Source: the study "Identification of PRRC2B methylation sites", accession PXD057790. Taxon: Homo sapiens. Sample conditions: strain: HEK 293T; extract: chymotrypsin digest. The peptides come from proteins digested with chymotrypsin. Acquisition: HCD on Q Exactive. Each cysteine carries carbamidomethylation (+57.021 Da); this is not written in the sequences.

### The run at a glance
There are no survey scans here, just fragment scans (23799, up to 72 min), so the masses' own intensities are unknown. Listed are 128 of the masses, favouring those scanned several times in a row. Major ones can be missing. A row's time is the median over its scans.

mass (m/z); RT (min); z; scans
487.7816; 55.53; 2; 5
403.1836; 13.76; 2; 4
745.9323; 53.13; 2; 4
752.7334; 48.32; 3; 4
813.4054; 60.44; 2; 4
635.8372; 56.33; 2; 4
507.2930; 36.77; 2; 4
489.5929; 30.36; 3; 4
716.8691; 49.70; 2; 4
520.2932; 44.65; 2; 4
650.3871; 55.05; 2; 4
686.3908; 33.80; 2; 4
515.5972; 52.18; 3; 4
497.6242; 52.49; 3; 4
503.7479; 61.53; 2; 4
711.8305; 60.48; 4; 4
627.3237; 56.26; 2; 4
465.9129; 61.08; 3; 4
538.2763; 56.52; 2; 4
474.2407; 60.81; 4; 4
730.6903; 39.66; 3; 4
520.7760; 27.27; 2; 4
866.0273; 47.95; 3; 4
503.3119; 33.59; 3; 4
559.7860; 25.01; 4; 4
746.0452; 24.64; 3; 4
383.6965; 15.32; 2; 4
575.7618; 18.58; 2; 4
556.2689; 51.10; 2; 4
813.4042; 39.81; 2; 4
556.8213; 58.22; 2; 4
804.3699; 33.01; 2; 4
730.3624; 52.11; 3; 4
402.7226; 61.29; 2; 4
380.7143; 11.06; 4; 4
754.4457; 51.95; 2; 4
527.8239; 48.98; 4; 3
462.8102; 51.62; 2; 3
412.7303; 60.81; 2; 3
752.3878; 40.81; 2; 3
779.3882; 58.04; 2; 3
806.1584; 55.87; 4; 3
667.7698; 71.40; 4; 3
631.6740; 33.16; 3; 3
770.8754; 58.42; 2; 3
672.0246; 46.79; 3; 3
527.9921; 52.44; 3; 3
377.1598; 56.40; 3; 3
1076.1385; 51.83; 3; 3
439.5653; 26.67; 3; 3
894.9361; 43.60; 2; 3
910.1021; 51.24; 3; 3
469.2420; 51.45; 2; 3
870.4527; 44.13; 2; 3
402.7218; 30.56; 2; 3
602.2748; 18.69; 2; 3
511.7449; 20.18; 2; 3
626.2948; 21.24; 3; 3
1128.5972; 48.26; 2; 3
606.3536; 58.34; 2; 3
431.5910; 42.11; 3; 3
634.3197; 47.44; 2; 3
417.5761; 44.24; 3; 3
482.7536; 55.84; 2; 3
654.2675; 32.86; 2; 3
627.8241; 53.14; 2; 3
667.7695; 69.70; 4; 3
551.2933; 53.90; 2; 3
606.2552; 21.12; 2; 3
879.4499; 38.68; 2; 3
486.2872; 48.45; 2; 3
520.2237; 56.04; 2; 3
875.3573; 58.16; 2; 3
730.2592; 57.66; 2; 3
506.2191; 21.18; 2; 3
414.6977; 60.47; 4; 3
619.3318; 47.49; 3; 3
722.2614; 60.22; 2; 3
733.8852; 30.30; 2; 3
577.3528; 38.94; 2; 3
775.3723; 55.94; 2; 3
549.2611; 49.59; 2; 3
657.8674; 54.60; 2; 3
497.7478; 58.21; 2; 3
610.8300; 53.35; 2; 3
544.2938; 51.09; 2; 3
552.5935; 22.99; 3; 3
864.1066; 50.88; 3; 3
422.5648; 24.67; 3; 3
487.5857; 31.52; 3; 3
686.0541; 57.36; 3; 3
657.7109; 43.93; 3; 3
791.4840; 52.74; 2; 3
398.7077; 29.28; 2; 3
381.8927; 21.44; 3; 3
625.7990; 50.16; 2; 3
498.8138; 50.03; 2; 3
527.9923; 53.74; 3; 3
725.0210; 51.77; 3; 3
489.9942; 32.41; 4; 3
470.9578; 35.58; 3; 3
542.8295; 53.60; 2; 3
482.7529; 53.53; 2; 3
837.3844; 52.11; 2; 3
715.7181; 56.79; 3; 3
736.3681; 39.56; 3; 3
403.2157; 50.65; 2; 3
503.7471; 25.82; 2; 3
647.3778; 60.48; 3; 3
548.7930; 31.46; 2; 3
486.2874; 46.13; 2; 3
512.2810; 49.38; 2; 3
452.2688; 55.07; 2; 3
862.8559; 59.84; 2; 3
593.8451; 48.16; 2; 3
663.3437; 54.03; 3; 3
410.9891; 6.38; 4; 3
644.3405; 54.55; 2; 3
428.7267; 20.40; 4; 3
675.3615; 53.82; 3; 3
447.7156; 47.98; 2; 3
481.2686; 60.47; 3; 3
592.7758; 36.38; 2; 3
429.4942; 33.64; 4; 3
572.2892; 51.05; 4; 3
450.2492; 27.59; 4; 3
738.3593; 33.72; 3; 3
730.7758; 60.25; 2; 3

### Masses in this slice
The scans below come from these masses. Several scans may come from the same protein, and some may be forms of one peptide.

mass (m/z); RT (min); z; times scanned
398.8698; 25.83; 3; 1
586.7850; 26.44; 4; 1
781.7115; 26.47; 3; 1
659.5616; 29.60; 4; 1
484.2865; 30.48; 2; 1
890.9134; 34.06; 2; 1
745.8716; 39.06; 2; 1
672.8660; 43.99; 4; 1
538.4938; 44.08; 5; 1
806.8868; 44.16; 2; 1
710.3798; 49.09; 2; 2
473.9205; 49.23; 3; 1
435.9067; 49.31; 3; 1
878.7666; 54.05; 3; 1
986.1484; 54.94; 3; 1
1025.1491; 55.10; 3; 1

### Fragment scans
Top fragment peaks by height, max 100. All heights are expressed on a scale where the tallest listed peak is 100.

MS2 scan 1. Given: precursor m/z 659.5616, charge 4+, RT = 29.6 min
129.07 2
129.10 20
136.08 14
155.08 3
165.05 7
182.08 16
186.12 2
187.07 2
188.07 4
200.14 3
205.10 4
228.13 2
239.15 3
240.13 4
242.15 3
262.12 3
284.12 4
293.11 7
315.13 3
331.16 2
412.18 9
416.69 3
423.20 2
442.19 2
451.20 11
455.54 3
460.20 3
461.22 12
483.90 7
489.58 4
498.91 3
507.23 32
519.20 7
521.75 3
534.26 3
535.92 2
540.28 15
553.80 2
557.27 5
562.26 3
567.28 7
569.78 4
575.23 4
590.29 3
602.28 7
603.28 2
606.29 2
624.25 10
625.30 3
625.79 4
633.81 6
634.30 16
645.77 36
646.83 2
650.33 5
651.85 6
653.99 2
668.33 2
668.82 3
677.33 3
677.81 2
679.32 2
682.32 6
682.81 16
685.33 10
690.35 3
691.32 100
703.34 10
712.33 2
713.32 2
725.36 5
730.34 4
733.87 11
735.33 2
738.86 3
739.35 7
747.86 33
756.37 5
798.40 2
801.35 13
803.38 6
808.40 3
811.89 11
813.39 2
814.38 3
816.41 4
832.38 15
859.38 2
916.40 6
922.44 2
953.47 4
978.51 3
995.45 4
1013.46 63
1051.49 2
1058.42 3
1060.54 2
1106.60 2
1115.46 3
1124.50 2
Putative peptide: DSKEDKIHNAENIQPGEQKYEY
Match confidence: 99%
Close rivals: none close
Annotation:
136.08 → immonium Y
155.08 → internal PG
182.08 → y1
187.07 → internal GE
200.14 → internal NI-CO
228.13 → internal NI
242.15 → internal IQ
284.12 → internal PGE
293.11 → y2-H2O
315.13 → internal NAE
331.16 → b3
412.18 → internal QPGE
423.20 → b11+++
442.19 → b4-H2O
460.20 → b4
461.22 → b12+++
498.91 → b13+++
507.23 → y8++
534.26 → b9++
540.28 → internal PGEQK
562.26 → y9-H2O++
569.78 → b10++
575.23 → b5
602.28 → y4
625.30 → b11-H2O++
634.30 → b11++
682.32 → b12-H2O++
682.81 → b12-NH3++
691.32 → b12++
703.34 → internal PGEQKY
712.33 → y5-H2O
713.32 → y5-NH3
730.34 → y5
738.86 → b13-H2O++
739.35 → b13-NH3++
747.86 → b13++
798.40 → b7-H2O
803.38 → b14-NH3++
811.89 → b14++
816.41 → b7
859.38 → y6
916.40 → y7
953.47 → b8
995.45 → y8-H2O
1013.46 → y8
1124.50 → y9-NH3

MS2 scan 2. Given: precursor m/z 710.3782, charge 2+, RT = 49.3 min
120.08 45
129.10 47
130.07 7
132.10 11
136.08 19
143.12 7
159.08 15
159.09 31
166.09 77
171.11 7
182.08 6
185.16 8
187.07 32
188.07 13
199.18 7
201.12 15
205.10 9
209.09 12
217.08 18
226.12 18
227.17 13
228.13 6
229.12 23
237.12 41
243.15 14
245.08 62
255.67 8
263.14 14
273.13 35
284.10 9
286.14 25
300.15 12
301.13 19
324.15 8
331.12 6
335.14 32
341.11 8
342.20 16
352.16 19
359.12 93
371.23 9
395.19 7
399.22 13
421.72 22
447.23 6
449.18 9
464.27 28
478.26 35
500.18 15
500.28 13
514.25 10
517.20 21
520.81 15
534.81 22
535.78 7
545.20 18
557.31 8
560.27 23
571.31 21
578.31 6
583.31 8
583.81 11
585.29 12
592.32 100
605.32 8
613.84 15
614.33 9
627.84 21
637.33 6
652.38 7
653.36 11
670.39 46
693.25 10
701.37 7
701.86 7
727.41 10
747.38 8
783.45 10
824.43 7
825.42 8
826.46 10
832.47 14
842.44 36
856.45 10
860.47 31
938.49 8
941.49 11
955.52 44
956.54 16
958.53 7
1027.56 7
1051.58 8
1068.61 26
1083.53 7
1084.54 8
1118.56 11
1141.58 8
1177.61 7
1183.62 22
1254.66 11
Putative peptide: NKKEAVGDLLDAF
Match confidence: 99%
Close rivals: none close
Annotation:
120.08 → immonium F
143.12 → internal AV-CO
159.08 → internal DA-CO
166.09 → y1
171.11 → internal AV
187.07 → internal DA
199.18 → internal LL-CO
201.12 → internal DL-CO
226.12 → b2-NH3
227.17 → internal LL
228.13 → internal AVG
229.12 → internal DL
237.12 → y2
243.15 → b2
286.14 → internal GDL
300.15 → internal EAV
342.20 → internal DLL
371.23 → b3
399.22 → internal GDLL
421.72 → b8++
447.23 → y4-H2O
478.26 → b9++
500.28 → b4
534.81 → b10++
571.31 → b5
578.31 → y5
583.31 → b11-H2O++
583.81 → b11-NH3++
592.32 → b11++
627.84 → b12++
652.38 → b6-H2O
653.36 → y12++
670.39 → b6
701.37 → parent-H2O++
701.86 → parent-NH3++
727.41 → b7
824.43 → b8-H2O
825.42 → b8-NH3
842.44 → b8
938.49 → b9-NH3
955.52 → b9
1051.58 → b10-NH3
1068.61 → b10
1177.61 → y11
1183.62 → b11
1254.66 → b12

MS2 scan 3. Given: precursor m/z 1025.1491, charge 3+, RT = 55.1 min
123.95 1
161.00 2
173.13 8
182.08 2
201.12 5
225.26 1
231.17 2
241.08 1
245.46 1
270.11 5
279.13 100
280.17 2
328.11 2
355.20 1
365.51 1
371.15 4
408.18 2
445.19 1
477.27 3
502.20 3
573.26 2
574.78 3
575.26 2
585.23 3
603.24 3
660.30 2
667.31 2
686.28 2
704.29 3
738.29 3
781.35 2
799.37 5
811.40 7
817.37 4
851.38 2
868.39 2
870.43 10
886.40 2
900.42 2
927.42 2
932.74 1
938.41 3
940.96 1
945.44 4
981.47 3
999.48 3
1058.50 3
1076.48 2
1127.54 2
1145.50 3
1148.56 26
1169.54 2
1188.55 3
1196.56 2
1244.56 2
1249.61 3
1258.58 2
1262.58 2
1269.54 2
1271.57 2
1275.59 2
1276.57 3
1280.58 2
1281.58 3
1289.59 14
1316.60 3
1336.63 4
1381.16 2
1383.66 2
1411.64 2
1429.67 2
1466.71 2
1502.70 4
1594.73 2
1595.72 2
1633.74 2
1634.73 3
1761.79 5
Putative peptide: SIPGDTMTTIQM(ox)SVEESTPISRETGEPY via the M+1 peak
Match confidence: 90%
Close rivals: none close
Annotation:
173.13 → a2
182.08 → y1
201.12 → b2
270.11 → internal PGD
279.13 → y2
280.17 → b3-H2O
355.20 → b4
371.15 → internal PGDT
408.18 → y3
445.19 → internal SVEE
502.20 → internal PGDTM
574.78 → y10++
603.24 → internal PGDTMT
660.30 → y12-NH3++
851.38 → y7
886.40 → b9-H2O
938.41 → y8
999.48 → b10-H2O
1076.48 → y19-NH3++
1127.54 → b11-H2O
1148.56 → y10
1249.61 → y11
1336.63 → y12
1594.73 → y14
1595.72 → y14 isotope

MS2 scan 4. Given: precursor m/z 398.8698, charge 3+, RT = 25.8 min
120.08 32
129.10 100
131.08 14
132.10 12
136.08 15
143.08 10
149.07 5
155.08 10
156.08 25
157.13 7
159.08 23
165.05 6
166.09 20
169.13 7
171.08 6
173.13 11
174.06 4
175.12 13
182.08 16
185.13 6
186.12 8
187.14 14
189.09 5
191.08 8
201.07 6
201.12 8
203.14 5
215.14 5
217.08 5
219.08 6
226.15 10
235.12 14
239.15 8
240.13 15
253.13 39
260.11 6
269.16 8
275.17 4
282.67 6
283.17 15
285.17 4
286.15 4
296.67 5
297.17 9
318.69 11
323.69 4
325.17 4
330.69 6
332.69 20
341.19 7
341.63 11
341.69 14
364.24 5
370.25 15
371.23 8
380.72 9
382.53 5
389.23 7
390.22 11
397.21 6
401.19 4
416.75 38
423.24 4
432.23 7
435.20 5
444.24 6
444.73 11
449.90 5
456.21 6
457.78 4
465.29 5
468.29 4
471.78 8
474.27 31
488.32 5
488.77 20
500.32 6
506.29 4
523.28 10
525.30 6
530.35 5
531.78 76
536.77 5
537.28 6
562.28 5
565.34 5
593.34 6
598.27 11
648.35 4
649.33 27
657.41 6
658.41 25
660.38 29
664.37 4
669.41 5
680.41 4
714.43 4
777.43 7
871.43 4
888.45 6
Putative peptide: ASMQKPEGLPH
Match confidence: 90%
Close rivals: none close
Annotation:
131.08 → a2
156.08 → y1
159.08 → b2
235.12 → y2-H2O
253.13 → y2
325.17 → y6++
423.24 → y4
444.24 → y8-H2O++
444.73 → y8-NH3++
562.28 → y10++
649.33 → y6
777.43 → y7
888.45 → y8-NH3

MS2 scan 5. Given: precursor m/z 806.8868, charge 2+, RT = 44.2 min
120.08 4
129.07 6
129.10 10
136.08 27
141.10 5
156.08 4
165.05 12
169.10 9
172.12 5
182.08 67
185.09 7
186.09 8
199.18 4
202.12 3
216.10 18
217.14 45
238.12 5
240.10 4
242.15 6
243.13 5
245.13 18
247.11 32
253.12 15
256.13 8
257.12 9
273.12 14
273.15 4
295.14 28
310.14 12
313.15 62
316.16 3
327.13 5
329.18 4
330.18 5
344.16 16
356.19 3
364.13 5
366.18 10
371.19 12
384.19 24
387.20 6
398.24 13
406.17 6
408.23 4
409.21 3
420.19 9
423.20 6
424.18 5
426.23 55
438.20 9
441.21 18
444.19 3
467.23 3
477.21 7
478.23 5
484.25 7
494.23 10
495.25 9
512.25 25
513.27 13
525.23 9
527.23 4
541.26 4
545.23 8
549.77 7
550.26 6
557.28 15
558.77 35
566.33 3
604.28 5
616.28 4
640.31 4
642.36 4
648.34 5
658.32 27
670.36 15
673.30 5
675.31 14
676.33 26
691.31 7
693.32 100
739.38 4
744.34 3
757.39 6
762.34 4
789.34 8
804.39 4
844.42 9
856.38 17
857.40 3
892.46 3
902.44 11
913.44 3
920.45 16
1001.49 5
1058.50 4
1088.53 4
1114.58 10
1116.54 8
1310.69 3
Putative peptide: MIPSQISYPASQGAY
Match confidence: 99%
Close rivals: none close
Annotation:
136.08 → immonium Y
182.08 → y1
217.14 → a2
238.12 → internal PAS-H2O
245.13 → b2
253.12 → y2
256.13 → internal PAS
257.12 → internal QGA
273.12 → internal SQG
295.14 → internal PSQ-H2O
310.14 → y3
313.15 → internal PSQ
329.18 → internal SQI
344.16 → internal ASQG
384.19 → internal PASQ
420.19 → y4-H2O
426.23 → internal IPSQ
438.20 → y4
441.21 → internal PASQG
512.25 → internal PASQGA
513.27 → internal PSQIS
525.23 → y5
557.28 → b5
642.36 → a6
670.36 → b6
675.31 → y7-H2O
676.33 → internal PSQISY
693.32 → y7
739.38 → b7-H2O
757.39 → b7
856.38 → y8
892.46 → a8
902.44 → b8-H2O
920.45 → b8
1088.53 → b10

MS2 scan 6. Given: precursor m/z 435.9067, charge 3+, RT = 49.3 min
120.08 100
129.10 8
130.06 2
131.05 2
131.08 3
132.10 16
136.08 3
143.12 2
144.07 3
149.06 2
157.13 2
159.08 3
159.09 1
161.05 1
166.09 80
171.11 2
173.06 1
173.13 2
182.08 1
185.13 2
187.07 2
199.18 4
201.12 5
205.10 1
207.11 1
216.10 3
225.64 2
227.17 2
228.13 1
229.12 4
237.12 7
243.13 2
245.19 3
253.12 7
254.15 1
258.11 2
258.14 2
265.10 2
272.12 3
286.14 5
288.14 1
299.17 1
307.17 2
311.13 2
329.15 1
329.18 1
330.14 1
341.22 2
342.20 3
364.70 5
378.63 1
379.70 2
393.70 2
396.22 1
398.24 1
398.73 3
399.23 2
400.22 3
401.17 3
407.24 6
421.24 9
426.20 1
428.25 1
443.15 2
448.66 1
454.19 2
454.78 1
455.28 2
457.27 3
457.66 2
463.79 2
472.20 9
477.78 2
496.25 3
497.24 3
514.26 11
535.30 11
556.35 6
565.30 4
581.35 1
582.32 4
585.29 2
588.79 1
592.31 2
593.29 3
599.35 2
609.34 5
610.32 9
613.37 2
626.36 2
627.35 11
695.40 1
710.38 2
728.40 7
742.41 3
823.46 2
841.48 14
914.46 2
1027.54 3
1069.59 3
Relative to scan 2, this peptide measures about 114.04 Da lighter. The peaks in common include scan 2's y1 and y2. Moved by the same mass, divided by the ion's charge: scan 2's b5 to 457.27 (b4 here), b6 to 556.35 (b5 here), b7 to 613.37 (b6 here), b8 to 728.40 (b7 here), b8++ to 364.70 (b7++ here).
Putative peptide: KKEAVGDLLDAF
Match confidence: 99%
Close rivals: none close
Annotation:
120.08 → immonium F
129.10 → b2++
143.12 → internal AV-CO
159.08 → internal DA-CO
166.09 → y1
171.11 → internal AV
173.06 → internal GD
187.07 → internal DA
199.18 → internal LL-CO
201.12 → internal DL-CO
227.17 → internal LL
228.13 → internal AVG
229.12 → internal DL
237.12 → y2
258.14 → internal KE
272.12 → internal VGD
286.14 → internal GDL
329.18 → internal KEA
342.20 → internal DLL
364.70 → b7++
399.23 → internal GDLL
421.24 → b8++
428.25 → internal KEAV
457.27 → b4
477.78 → b9++
535.30 → b10++
556.35 → b5
613.37 → b6
710.38 → b7-H2O
728.40 → b7
823.46 → b8-H2O
841.48 → b8
1069.59 → b10

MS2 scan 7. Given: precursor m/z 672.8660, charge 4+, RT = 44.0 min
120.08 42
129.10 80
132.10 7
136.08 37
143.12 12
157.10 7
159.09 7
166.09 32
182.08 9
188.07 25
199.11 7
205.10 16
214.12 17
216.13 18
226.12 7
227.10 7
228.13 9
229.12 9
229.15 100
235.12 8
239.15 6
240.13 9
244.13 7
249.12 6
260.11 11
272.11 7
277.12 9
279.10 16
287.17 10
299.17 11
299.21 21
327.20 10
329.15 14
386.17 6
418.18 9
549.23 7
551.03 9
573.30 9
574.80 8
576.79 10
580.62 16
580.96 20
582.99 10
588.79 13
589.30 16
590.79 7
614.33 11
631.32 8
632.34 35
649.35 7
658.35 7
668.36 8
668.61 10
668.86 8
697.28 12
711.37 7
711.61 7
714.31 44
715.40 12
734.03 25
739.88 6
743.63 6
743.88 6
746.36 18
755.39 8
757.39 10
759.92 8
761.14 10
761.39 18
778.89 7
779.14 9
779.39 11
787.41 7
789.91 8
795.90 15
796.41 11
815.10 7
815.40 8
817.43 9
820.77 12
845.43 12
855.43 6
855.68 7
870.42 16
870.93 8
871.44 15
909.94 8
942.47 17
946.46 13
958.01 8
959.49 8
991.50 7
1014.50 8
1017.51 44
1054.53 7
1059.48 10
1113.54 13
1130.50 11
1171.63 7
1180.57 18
Putative peptide: ASMQKPEGLPHISDVVLDKANKTPL
Match confidence: 90%
Close rivals: none close
Annotation:
132.10 → y1
229.15 → y2
272.11 → b3-H2O
418.18 → b4
582.99 → y16+++
588.79 → b11++
589.30 → b11++ isotope
668.36 → parent-H2O++++
668.61 → parent-NH3++++
668.86 → parent-NH3++++ isotope
746.36 → b14++
795.90 → b15++
820.77 → b23+++
845.43 → b16++
942.47 → b9
959.49 → b18++

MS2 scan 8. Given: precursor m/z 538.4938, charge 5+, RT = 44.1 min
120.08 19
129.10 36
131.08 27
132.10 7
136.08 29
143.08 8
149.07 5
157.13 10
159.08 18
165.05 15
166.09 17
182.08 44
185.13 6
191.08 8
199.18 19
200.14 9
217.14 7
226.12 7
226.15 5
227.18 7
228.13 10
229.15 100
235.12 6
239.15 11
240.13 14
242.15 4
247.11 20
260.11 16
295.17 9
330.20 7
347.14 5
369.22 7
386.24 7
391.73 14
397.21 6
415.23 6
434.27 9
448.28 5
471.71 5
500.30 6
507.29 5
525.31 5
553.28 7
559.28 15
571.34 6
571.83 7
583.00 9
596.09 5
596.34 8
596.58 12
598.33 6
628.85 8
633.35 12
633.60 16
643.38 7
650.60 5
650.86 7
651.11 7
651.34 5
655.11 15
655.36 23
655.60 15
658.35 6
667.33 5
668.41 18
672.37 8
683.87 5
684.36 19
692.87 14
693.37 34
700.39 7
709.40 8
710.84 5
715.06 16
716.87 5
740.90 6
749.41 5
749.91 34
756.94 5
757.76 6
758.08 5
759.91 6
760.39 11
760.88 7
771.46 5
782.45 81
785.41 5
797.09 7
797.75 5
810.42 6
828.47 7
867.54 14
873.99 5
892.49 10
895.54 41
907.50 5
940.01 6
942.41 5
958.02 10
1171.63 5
Same neutral mass as scan 7, at another charge and at about the same time. Recurring here: scan 7's y1, y2 and y16+++.
Putative peptide: ASMQKPEGLPHISDVVLDKANKTPL
Match confidence: 99%
Close rivals: none close
Annotation:
131.08 → a2
132.10 → y1
159.08 → b2
229.15 → y2
330.20 → y3
386.24 → y7++
500.30 → y9++
583.00 → y16+++
643.38 → y6
700.39 → y13++
715.06 → y20+++
756.94 → y14++
757.76 → y21+++
873.99 → y16++

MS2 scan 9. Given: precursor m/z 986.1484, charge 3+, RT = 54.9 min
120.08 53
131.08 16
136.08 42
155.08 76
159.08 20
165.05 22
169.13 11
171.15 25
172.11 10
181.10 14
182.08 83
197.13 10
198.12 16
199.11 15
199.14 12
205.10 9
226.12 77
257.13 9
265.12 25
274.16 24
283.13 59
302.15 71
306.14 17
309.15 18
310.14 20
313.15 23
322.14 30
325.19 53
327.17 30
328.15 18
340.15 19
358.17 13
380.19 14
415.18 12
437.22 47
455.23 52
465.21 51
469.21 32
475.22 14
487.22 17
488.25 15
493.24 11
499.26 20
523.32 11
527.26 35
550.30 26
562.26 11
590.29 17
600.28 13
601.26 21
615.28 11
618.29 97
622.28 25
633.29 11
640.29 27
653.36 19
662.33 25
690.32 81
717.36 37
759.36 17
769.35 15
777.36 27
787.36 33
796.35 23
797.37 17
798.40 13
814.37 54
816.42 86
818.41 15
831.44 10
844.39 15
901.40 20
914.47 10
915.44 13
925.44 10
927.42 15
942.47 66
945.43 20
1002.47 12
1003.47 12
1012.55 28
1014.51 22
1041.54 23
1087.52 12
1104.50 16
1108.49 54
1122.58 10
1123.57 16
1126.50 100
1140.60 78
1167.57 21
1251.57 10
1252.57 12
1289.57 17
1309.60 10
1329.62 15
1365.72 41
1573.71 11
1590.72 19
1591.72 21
Putative peptide: VVPTQQYPVQPGAPGFYPGASPTEFGTY via the M+1 peak
Match confidence: 99%
Close rivals: none close
Annotation:
120.08 → immonium F
136.08 → immonium Y
171.15 → a2
182.08 → y1
199.14 → b2
226.12 → internal PGA
265.12 → y2-H2O
283.13 → y2
302.15 → internal PGF
306.14 → internal FGT
309.15 → internal PTQ-H2O
313.15 → internal PGAS
322.14 → y3-H2O
325.19 → internal PVQ
327.17 → internal PTQ
340.15 → y3
358.17 → internal TQQ
380.19 → internal PGAPG
415.18 → internal SPTE
455.23 → internal PTQQ
465.21 → internal PGFY
469.21 → y4-H2O
475.22 → internal PTEF
487.22 → y4
488.25 → internal QYPV
527.26 → internal PGAPGF
550.30 → internal PVQPGA
618.29 → internal PTQQY
633.29 → internal PTEFGT
653.36 → b6
796.35 → y7-H2O
814.37 → y7
816.42 → b7
901.40 → y8
1012.55 → b9
1108.49 → y11-H2O
1122.58 → b10-H2O
1123.57 → b10-NH3
1126.50 → y11
1140.60 → b10
1289.57 → y12
1365.72 → b13
1590.72 → y15
1591.72 → y15 isotope

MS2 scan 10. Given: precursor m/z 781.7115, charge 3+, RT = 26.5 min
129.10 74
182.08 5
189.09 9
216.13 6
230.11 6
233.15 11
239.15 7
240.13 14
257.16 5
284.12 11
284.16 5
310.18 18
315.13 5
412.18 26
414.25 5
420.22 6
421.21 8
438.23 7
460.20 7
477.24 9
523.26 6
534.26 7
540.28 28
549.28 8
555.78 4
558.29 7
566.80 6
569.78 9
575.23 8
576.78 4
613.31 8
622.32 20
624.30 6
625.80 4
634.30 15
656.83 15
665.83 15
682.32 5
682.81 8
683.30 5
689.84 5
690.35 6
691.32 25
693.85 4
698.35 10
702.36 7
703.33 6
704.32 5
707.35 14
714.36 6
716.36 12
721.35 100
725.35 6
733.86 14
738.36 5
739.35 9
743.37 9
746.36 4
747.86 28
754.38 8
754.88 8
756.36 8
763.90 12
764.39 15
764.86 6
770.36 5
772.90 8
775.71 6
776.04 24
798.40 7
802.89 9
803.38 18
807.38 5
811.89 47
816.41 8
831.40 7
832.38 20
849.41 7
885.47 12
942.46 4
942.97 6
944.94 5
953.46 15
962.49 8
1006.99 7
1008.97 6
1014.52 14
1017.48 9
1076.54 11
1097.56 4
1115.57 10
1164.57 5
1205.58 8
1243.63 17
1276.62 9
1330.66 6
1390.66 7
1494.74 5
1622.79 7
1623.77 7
Relative to scan 1, this peptide measures about 292.10 Da lighter. Recurring here: that scan's b7, b9++, b10++, b11++, b12++, b13++, b14++ and y1. Moved by the same mass: scan 1's y4 to 310.18 (y2 here), y5 to 438.23 (y3 here), y7 to 624.30 (y5 here), y8 to 721.35 (y6 here).
Putative peptide: DSKEDKIHNAENIQPGEQKY
Match confidence: 99%
Close rivals: none close
Annotation:
182.08 → y1
216.13 → internal SK
257.16 → internal QK
284.12 → internal PGE
310.18 → y2
315.13 → internal NAE
412.18 → internal QPGE
420.22 → y3-H2O
421.21 → y3-NH3
438.23 → y3
460.20 → b4
477.24 → b8++
534.26 → b9++
540.28 → internal PGEQK
569.78 → b10++
575.23 → b5
624.30 → y5
634.30 → b11++
682.81 → b12-NH3++
691.32 → b12++
704.32 → y6-NH3
714.36 → y18+++
721.35 → y6
739.35 → b13-NH3++
743.37 → y19+++
747.86 → b13++
775.71 → parent-H2O+++
776.04 → parent-NH3+++
798.40 → b7-H2O
802.89 → b14-H2O++
803.38 → b14-NH3++
811.89 → b14++
816.41 → b7
831.40 → y7-H2O
832.38 → y7-NH3
849.41 → y7
942.46 → y16++
942.97 → y16++ isotope
944.94 → b17-NH3++
962.49 → y8
1006.99 → y17++
1008.97 → b18-NH3++
1017.48 → b18++
1076.54 → y9
1205.58 → y10
1276.62 → y11
1390.66 → y12
1623.77 → y14-NH3

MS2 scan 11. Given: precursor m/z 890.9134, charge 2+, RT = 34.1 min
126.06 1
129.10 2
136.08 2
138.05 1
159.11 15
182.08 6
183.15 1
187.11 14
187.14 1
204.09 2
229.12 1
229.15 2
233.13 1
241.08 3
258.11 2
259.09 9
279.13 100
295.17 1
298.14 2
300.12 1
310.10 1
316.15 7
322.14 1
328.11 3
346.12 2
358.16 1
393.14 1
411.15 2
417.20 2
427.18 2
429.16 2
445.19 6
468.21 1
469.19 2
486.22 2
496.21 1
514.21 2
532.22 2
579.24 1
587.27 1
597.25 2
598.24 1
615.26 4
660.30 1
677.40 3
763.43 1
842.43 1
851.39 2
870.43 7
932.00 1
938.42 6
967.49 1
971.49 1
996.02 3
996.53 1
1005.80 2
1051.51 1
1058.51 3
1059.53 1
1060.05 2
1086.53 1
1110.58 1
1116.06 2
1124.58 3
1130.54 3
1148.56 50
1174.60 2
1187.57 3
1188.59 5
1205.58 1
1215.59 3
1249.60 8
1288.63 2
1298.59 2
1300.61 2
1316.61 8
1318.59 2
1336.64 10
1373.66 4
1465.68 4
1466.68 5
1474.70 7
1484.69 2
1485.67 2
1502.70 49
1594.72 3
Putative peptide: SVEESTPISRETGEPY
Match confidence: 99%
Close rivals: none close
Annotation:
136.08 → immonium Y
159.11 → a2
182.08 → y1
187.11 → b2
229.12 → internal VE
241.08 → internal EE-H2O
259.09 → internal EE
279.13 → y2
298.14 → b3-H2O
316.15 → b3
328.11 → internal EES-H2O
346.12 → internal EES
358.16 → internal VEE
417.20 → a4
427.18 → b4-H2O
445.19 → b4
514.21 → b5-H2O
532.22 → b5
615.26 → b6-H2O
851.39 → y7
938.42 → y8
1051.51 → y9
1130.54 → y10-H2O
1148.56 → y10
1215.59 → b11
1249.60 → y11
1336.64 → y12
1373.66 → b13
1465.68 → y13
1466.68 → y13 isotope
1474.70 → a14
1484.69 → b14-H2O
1485.67 → b14-NH3
1502.70 → b14
1594.72 → y14

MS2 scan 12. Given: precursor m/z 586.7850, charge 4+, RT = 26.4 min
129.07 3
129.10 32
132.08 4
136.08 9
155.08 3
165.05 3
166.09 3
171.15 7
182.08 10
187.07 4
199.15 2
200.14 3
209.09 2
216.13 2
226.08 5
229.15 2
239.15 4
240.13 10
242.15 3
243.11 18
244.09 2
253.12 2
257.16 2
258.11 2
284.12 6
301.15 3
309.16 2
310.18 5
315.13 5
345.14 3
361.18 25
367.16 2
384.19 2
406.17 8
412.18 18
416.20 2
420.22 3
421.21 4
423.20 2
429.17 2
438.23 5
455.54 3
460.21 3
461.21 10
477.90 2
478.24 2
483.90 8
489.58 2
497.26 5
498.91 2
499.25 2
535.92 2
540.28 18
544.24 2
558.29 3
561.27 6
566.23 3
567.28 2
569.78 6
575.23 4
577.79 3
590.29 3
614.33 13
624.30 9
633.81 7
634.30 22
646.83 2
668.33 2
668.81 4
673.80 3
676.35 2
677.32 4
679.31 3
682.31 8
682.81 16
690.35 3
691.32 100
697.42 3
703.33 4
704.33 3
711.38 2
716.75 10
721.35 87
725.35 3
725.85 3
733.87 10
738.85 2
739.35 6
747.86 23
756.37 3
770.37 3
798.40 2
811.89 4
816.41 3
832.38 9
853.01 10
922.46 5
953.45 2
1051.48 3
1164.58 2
Putative peptide: DSKEDKIHNAENIQPGEQKY via the M+1 peak
Match confidence: 99%
Close rivals: none close
Annotation:
136.08 → immonium Y
155.08 → internal PG
166.09 → b3++
182.08 → y1
187.07 → internal GE
216.13 → internal SK
226.08 → internal EN-H2O
242.15 → internal IQ
244.09 → internal EN
257.16 → internal QK
258.11 → internal EQ
284.12 → internal PGE
310.18 → y2
315.13 → internal NAE
361.18 → y6++
412.18 → internal QPGE
416.20 → y7-H2O++
420.22 → y3-H2O
421.21 → y3-NH3
423.20 → b11+++
438.23 → y3
460.21 → b4
461.21 → b12+++
498.91 → b13+++
499.25 → b13+++ isotope
540.28 → internal PGEQK
561.27 → b10-NH3++
567.28 → y4
569.78 → b10++
575.23 → b5
624.30 → y5
634.30 → b11++
682.31 → b12-H2O++
682.81 → b12-NH3++
691.32 → b12++
704.33 → y6-NH3
721.35 → y6
738.85 → b13-H2O++
739.35 → b13-NH3++
747.86 → b13++
798.40 → b7-H2O
811.89 → b14++
816.41 → b7
832.38 → y7-NH3

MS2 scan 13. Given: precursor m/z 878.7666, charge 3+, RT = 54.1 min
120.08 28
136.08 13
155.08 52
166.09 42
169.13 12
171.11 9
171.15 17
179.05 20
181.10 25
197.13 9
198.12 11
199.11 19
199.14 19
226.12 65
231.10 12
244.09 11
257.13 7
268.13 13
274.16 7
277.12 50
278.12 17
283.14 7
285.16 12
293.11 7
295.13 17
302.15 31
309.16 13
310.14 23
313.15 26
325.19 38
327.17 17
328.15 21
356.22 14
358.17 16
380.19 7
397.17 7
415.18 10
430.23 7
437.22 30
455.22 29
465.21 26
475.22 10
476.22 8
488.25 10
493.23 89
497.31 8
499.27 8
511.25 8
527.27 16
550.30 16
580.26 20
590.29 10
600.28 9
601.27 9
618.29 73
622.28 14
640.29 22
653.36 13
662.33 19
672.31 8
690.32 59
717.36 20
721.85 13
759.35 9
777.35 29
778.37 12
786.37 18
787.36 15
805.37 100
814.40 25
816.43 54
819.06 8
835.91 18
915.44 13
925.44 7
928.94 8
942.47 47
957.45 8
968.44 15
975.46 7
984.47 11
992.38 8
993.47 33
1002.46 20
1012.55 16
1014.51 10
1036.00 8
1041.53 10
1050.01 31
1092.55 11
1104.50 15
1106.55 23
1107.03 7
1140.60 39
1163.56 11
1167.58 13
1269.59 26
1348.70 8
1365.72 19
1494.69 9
Putative peptide: VVPTQQYPVQPGAPGFYPGASPTEF
Match confidence: 99%
Close rivals: none close
Annotation:
120.08 → immonium F
136.08 → immonium Y
166.09 → y1
171.15 → a2
199.14 → b2
226.12 → internal PGA
277.12 → y2-H2O
283.14 → internal QPG
295.13 → y2
302.15 → internal PGF
309.16 → internal PTQ-H2O
310.14 → internal PTE-H2O
313.15 → internal PGAS
325.19 → internal PVQ
327.17 → internal PTQ
328.15 → internal PTE
358.17 → internal TQQ
380.19 → internal PGAPG
415.18 → internal SPTE
455.22 → internal PTQQ
465.21 → internal PGFY
475.22 → y4-H2O
488.25 → internal QYPV
493.23 → y4
511.25 → internal PGASPT
527.27 → internal PGAPGF
550.30 → internal PVQPGA
580.26 → y5
618.29 → internal PTQQY
653.36 → b6
787.36 → y8-H2O
805.37 → y8
816.43 → b7
968.44 → y9
1012.55 → b9
1140.60 → b10
1269.59 → y12
1348.70 → b13-NH3
1365.72 → b13
1494.69 → y15

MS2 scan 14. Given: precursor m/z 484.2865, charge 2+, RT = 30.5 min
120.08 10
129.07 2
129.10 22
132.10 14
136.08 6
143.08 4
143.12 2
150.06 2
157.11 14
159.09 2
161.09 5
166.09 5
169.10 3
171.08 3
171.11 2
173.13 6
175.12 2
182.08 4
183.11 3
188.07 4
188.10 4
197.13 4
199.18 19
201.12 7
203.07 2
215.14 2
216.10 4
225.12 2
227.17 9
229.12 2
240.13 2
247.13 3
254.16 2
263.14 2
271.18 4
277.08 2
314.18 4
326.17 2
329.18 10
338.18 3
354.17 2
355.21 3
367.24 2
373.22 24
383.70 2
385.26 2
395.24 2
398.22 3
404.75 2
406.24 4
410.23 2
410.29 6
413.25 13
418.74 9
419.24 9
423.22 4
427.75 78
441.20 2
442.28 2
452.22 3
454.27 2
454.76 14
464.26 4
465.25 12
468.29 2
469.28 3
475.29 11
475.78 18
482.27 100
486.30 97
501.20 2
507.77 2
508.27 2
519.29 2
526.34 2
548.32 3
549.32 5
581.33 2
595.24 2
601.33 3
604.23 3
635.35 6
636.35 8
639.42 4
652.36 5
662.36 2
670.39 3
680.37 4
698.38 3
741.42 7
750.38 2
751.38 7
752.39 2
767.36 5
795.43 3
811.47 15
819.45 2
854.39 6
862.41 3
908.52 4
Putative peptide: RPLDPTRL
Match confidence: 99%
Close rivals: none close
Annotation:
132.10 → y1
201.12 → internal LD-CO
229.12 → internal LD
254.16 → b2
271.18 → y2-NH3
326.17 → internal PLD
355.21 → internal PTR
367.24 → b3
406.24 → y7++
410.23 → b7-NH3++
418.74 → b7++
423.22 → internal PLDP
464.26 → b4-H2O
465.25 → b4-NH3
468.29 → y4-H2O
469.28 → y4-NH3
475.29 → parent-H2O++
475.78 → parent-NH3++
482.27 → b4
486.30 → y4
601.33 → y5
662.36 → b6-H2O
680.37 → b6
811.47 → y7
819.45 → b7-NH3

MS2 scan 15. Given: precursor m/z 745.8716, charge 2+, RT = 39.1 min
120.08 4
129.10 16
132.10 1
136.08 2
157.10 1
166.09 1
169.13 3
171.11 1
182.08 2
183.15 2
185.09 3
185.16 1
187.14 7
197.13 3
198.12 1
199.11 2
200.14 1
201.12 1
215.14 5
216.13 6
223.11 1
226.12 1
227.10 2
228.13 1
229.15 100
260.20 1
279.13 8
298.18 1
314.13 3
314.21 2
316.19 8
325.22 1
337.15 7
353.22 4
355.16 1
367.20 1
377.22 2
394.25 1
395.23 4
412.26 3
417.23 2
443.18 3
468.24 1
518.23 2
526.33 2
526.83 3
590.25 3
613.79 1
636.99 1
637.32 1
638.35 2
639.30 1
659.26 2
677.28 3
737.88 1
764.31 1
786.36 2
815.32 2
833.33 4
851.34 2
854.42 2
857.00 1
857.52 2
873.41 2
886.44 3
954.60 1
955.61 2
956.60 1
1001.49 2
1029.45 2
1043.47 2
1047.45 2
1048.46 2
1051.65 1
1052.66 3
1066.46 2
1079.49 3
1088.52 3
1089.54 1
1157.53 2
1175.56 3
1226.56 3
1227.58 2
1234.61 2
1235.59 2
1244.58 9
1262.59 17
Putative peptide: SKPVPESEFSSSPL
Match confidence: 98%
Close rivals: none close
Annotation:
120.08 → immonium F
132.10 → y1
157.10 → internal SP-CO
169.13 → internal PV-CO
185.09 → internal SP
197.13 → internal PV
198.12 → b2-H2O
199.11 → b2-NH3
216.13 → b2
227.10 → internal PE
229.15 → y2
298.18 → y3-H2O
314.13 → internal PES
316.19 → y3
325.22 → internal KPV
394.25 → b4-H2O
395.23 → b4-NH3
412.26 → b4
443.18 → internal PESE
590.25 → internal PESEF
637.32 → y6
638.35 → b6
639.30 → internal PVPESE
677.28 → internal PESEFS
854.42 → b8
1001.49 → b9
1079.49 → y10
1088.52 → b10
1175.56 → b11
1244.58 → b12-H2O
1262.59 → b12

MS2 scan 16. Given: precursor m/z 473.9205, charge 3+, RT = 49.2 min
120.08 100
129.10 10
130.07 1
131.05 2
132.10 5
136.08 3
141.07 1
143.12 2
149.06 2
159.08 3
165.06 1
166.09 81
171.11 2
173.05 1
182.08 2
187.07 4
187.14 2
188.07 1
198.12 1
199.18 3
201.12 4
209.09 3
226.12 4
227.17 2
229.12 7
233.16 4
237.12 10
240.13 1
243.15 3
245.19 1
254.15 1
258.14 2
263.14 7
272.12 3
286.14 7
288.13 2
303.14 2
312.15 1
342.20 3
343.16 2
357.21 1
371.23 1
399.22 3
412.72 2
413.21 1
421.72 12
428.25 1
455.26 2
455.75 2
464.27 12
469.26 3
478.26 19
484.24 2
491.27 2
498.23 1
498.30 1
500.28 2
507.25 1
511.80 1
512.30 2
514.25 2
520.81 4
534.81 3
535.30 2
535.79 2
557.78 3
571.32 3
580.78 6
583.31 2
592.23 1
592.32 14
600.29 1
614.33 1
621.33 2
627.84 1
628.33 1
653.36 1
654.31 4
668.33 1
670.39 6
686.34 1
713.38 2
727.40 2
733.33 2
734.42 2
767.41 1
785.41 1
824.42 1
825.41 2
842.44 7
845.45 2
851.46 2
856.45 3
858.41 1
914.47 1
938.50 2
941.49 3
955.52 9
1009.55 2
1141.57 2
Same neutral mass as scan 2, at another charge and at about the same time. The peaks in common include scan 2's b9, b9++, b10++, b11++, b12++, y1, y2 and y12++.
Putative peptide: NKKEAVGDLLDAF
Match confidence: 99%
Close rivals: none close
Annotation:
120.08 → immonium F
143.12 → internal AV-CO
159.08 → internal DA-CO
166.09 → y1
171.11 → internal AV
173.05 → internal GD
187.07 → internal DA
199.18 → internal LL-CO
201.12 → internal DL-CO
226.12 → b2-NH3
227.17 → internal LL
229.12 → internal DL
237.12 → y2
240.13 → internal KE-H2O
243.15 → b2
258.14 → internal KE
272.12 → internal VGD
286.14 → internal GDL
342.20 → internal DLL
343.16 → internal AVGD
399.22 → internal GDLL
412.72 → b8-H2O++
413.21 → b8-NH3++
421.72 → b8++
428.25 → internal KEAV
469.26 → b9-H2O++
478.26 → b9++
500.28 → b4
534.81 → b10++
571.32 → b5
583.31 → b11-H2O++
592.32 → b11++
627.84 → b12++
628.33 → b12++ isotope
653.36 → y12++
670.39 → b6
727.40 → b7
824.42 → b8-H2O
825.41 → b8-NH3
842.44 → b8
938.50 → b9-NH3
955.52 → b9

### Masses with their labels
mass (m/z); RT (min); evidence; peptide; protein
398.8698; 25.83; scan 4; ASMQKPEGLPH; EIF4G1
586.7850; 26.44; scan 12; DSKEDKIHNAENIQPGEQKY via the M+1 peak; EIF4G1
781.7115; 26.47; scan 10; DSKEDKIHNAENIQPGEQKY; EIF4G1
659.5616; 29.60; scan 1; DSKEDKIHNAENIQPGEQKYEY; EIF4G1
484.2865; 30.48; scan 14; RPLDPTRL; EIF4G1
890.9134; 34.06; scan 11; SVEESTPISRETGEPY; EIF4G1
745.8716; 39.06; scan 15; SKPVPESEFSSSPL; EIF4G1
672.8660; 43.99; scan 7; ASMQKPEGLPHISDVVLDKANKTPL; EIF4G1
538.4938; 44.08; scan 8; ASMQKPEGLPHISDVVLDKANKTPL; EIF4G1
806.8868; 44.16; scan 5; MIPSQISYPASQGAY; EIF4G1
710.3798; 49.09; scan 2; NKKEAVGDLLDAF; EIF4G1
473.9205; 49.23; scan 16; NKKEAVGDLLDAF; EIF4G1
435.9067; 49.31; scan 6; KKEAVGDLLDAF; EIF4G1
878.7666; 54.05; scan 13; VVPTQQYPVQPGAPGFYPGASPTEF; EIF4G1
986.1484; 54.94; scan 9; VVPTQQYPVQPGAPGFYPGASPTEFGTY via the M+1 peak; EIF4G1
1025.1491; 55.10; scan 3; SIPGDTMTTIQM(ox)SVEESTPISRETGEPY via the M+1 peak; EIF4G1

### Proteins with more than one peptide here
- Scans 1, 2, 3, 4, 5, 6, 7, 8, 9, 10, 11, 12, 13, 14, 15 and 16: 13 peptides of Eukaryotic translation initiation factor 4 gamma 1 (EIF4G1, Q04637). These scans cover residues 89-103, 114-141, 284-311, 332-345, 522-534, 575-596 and 625-657 of its 1599 residues.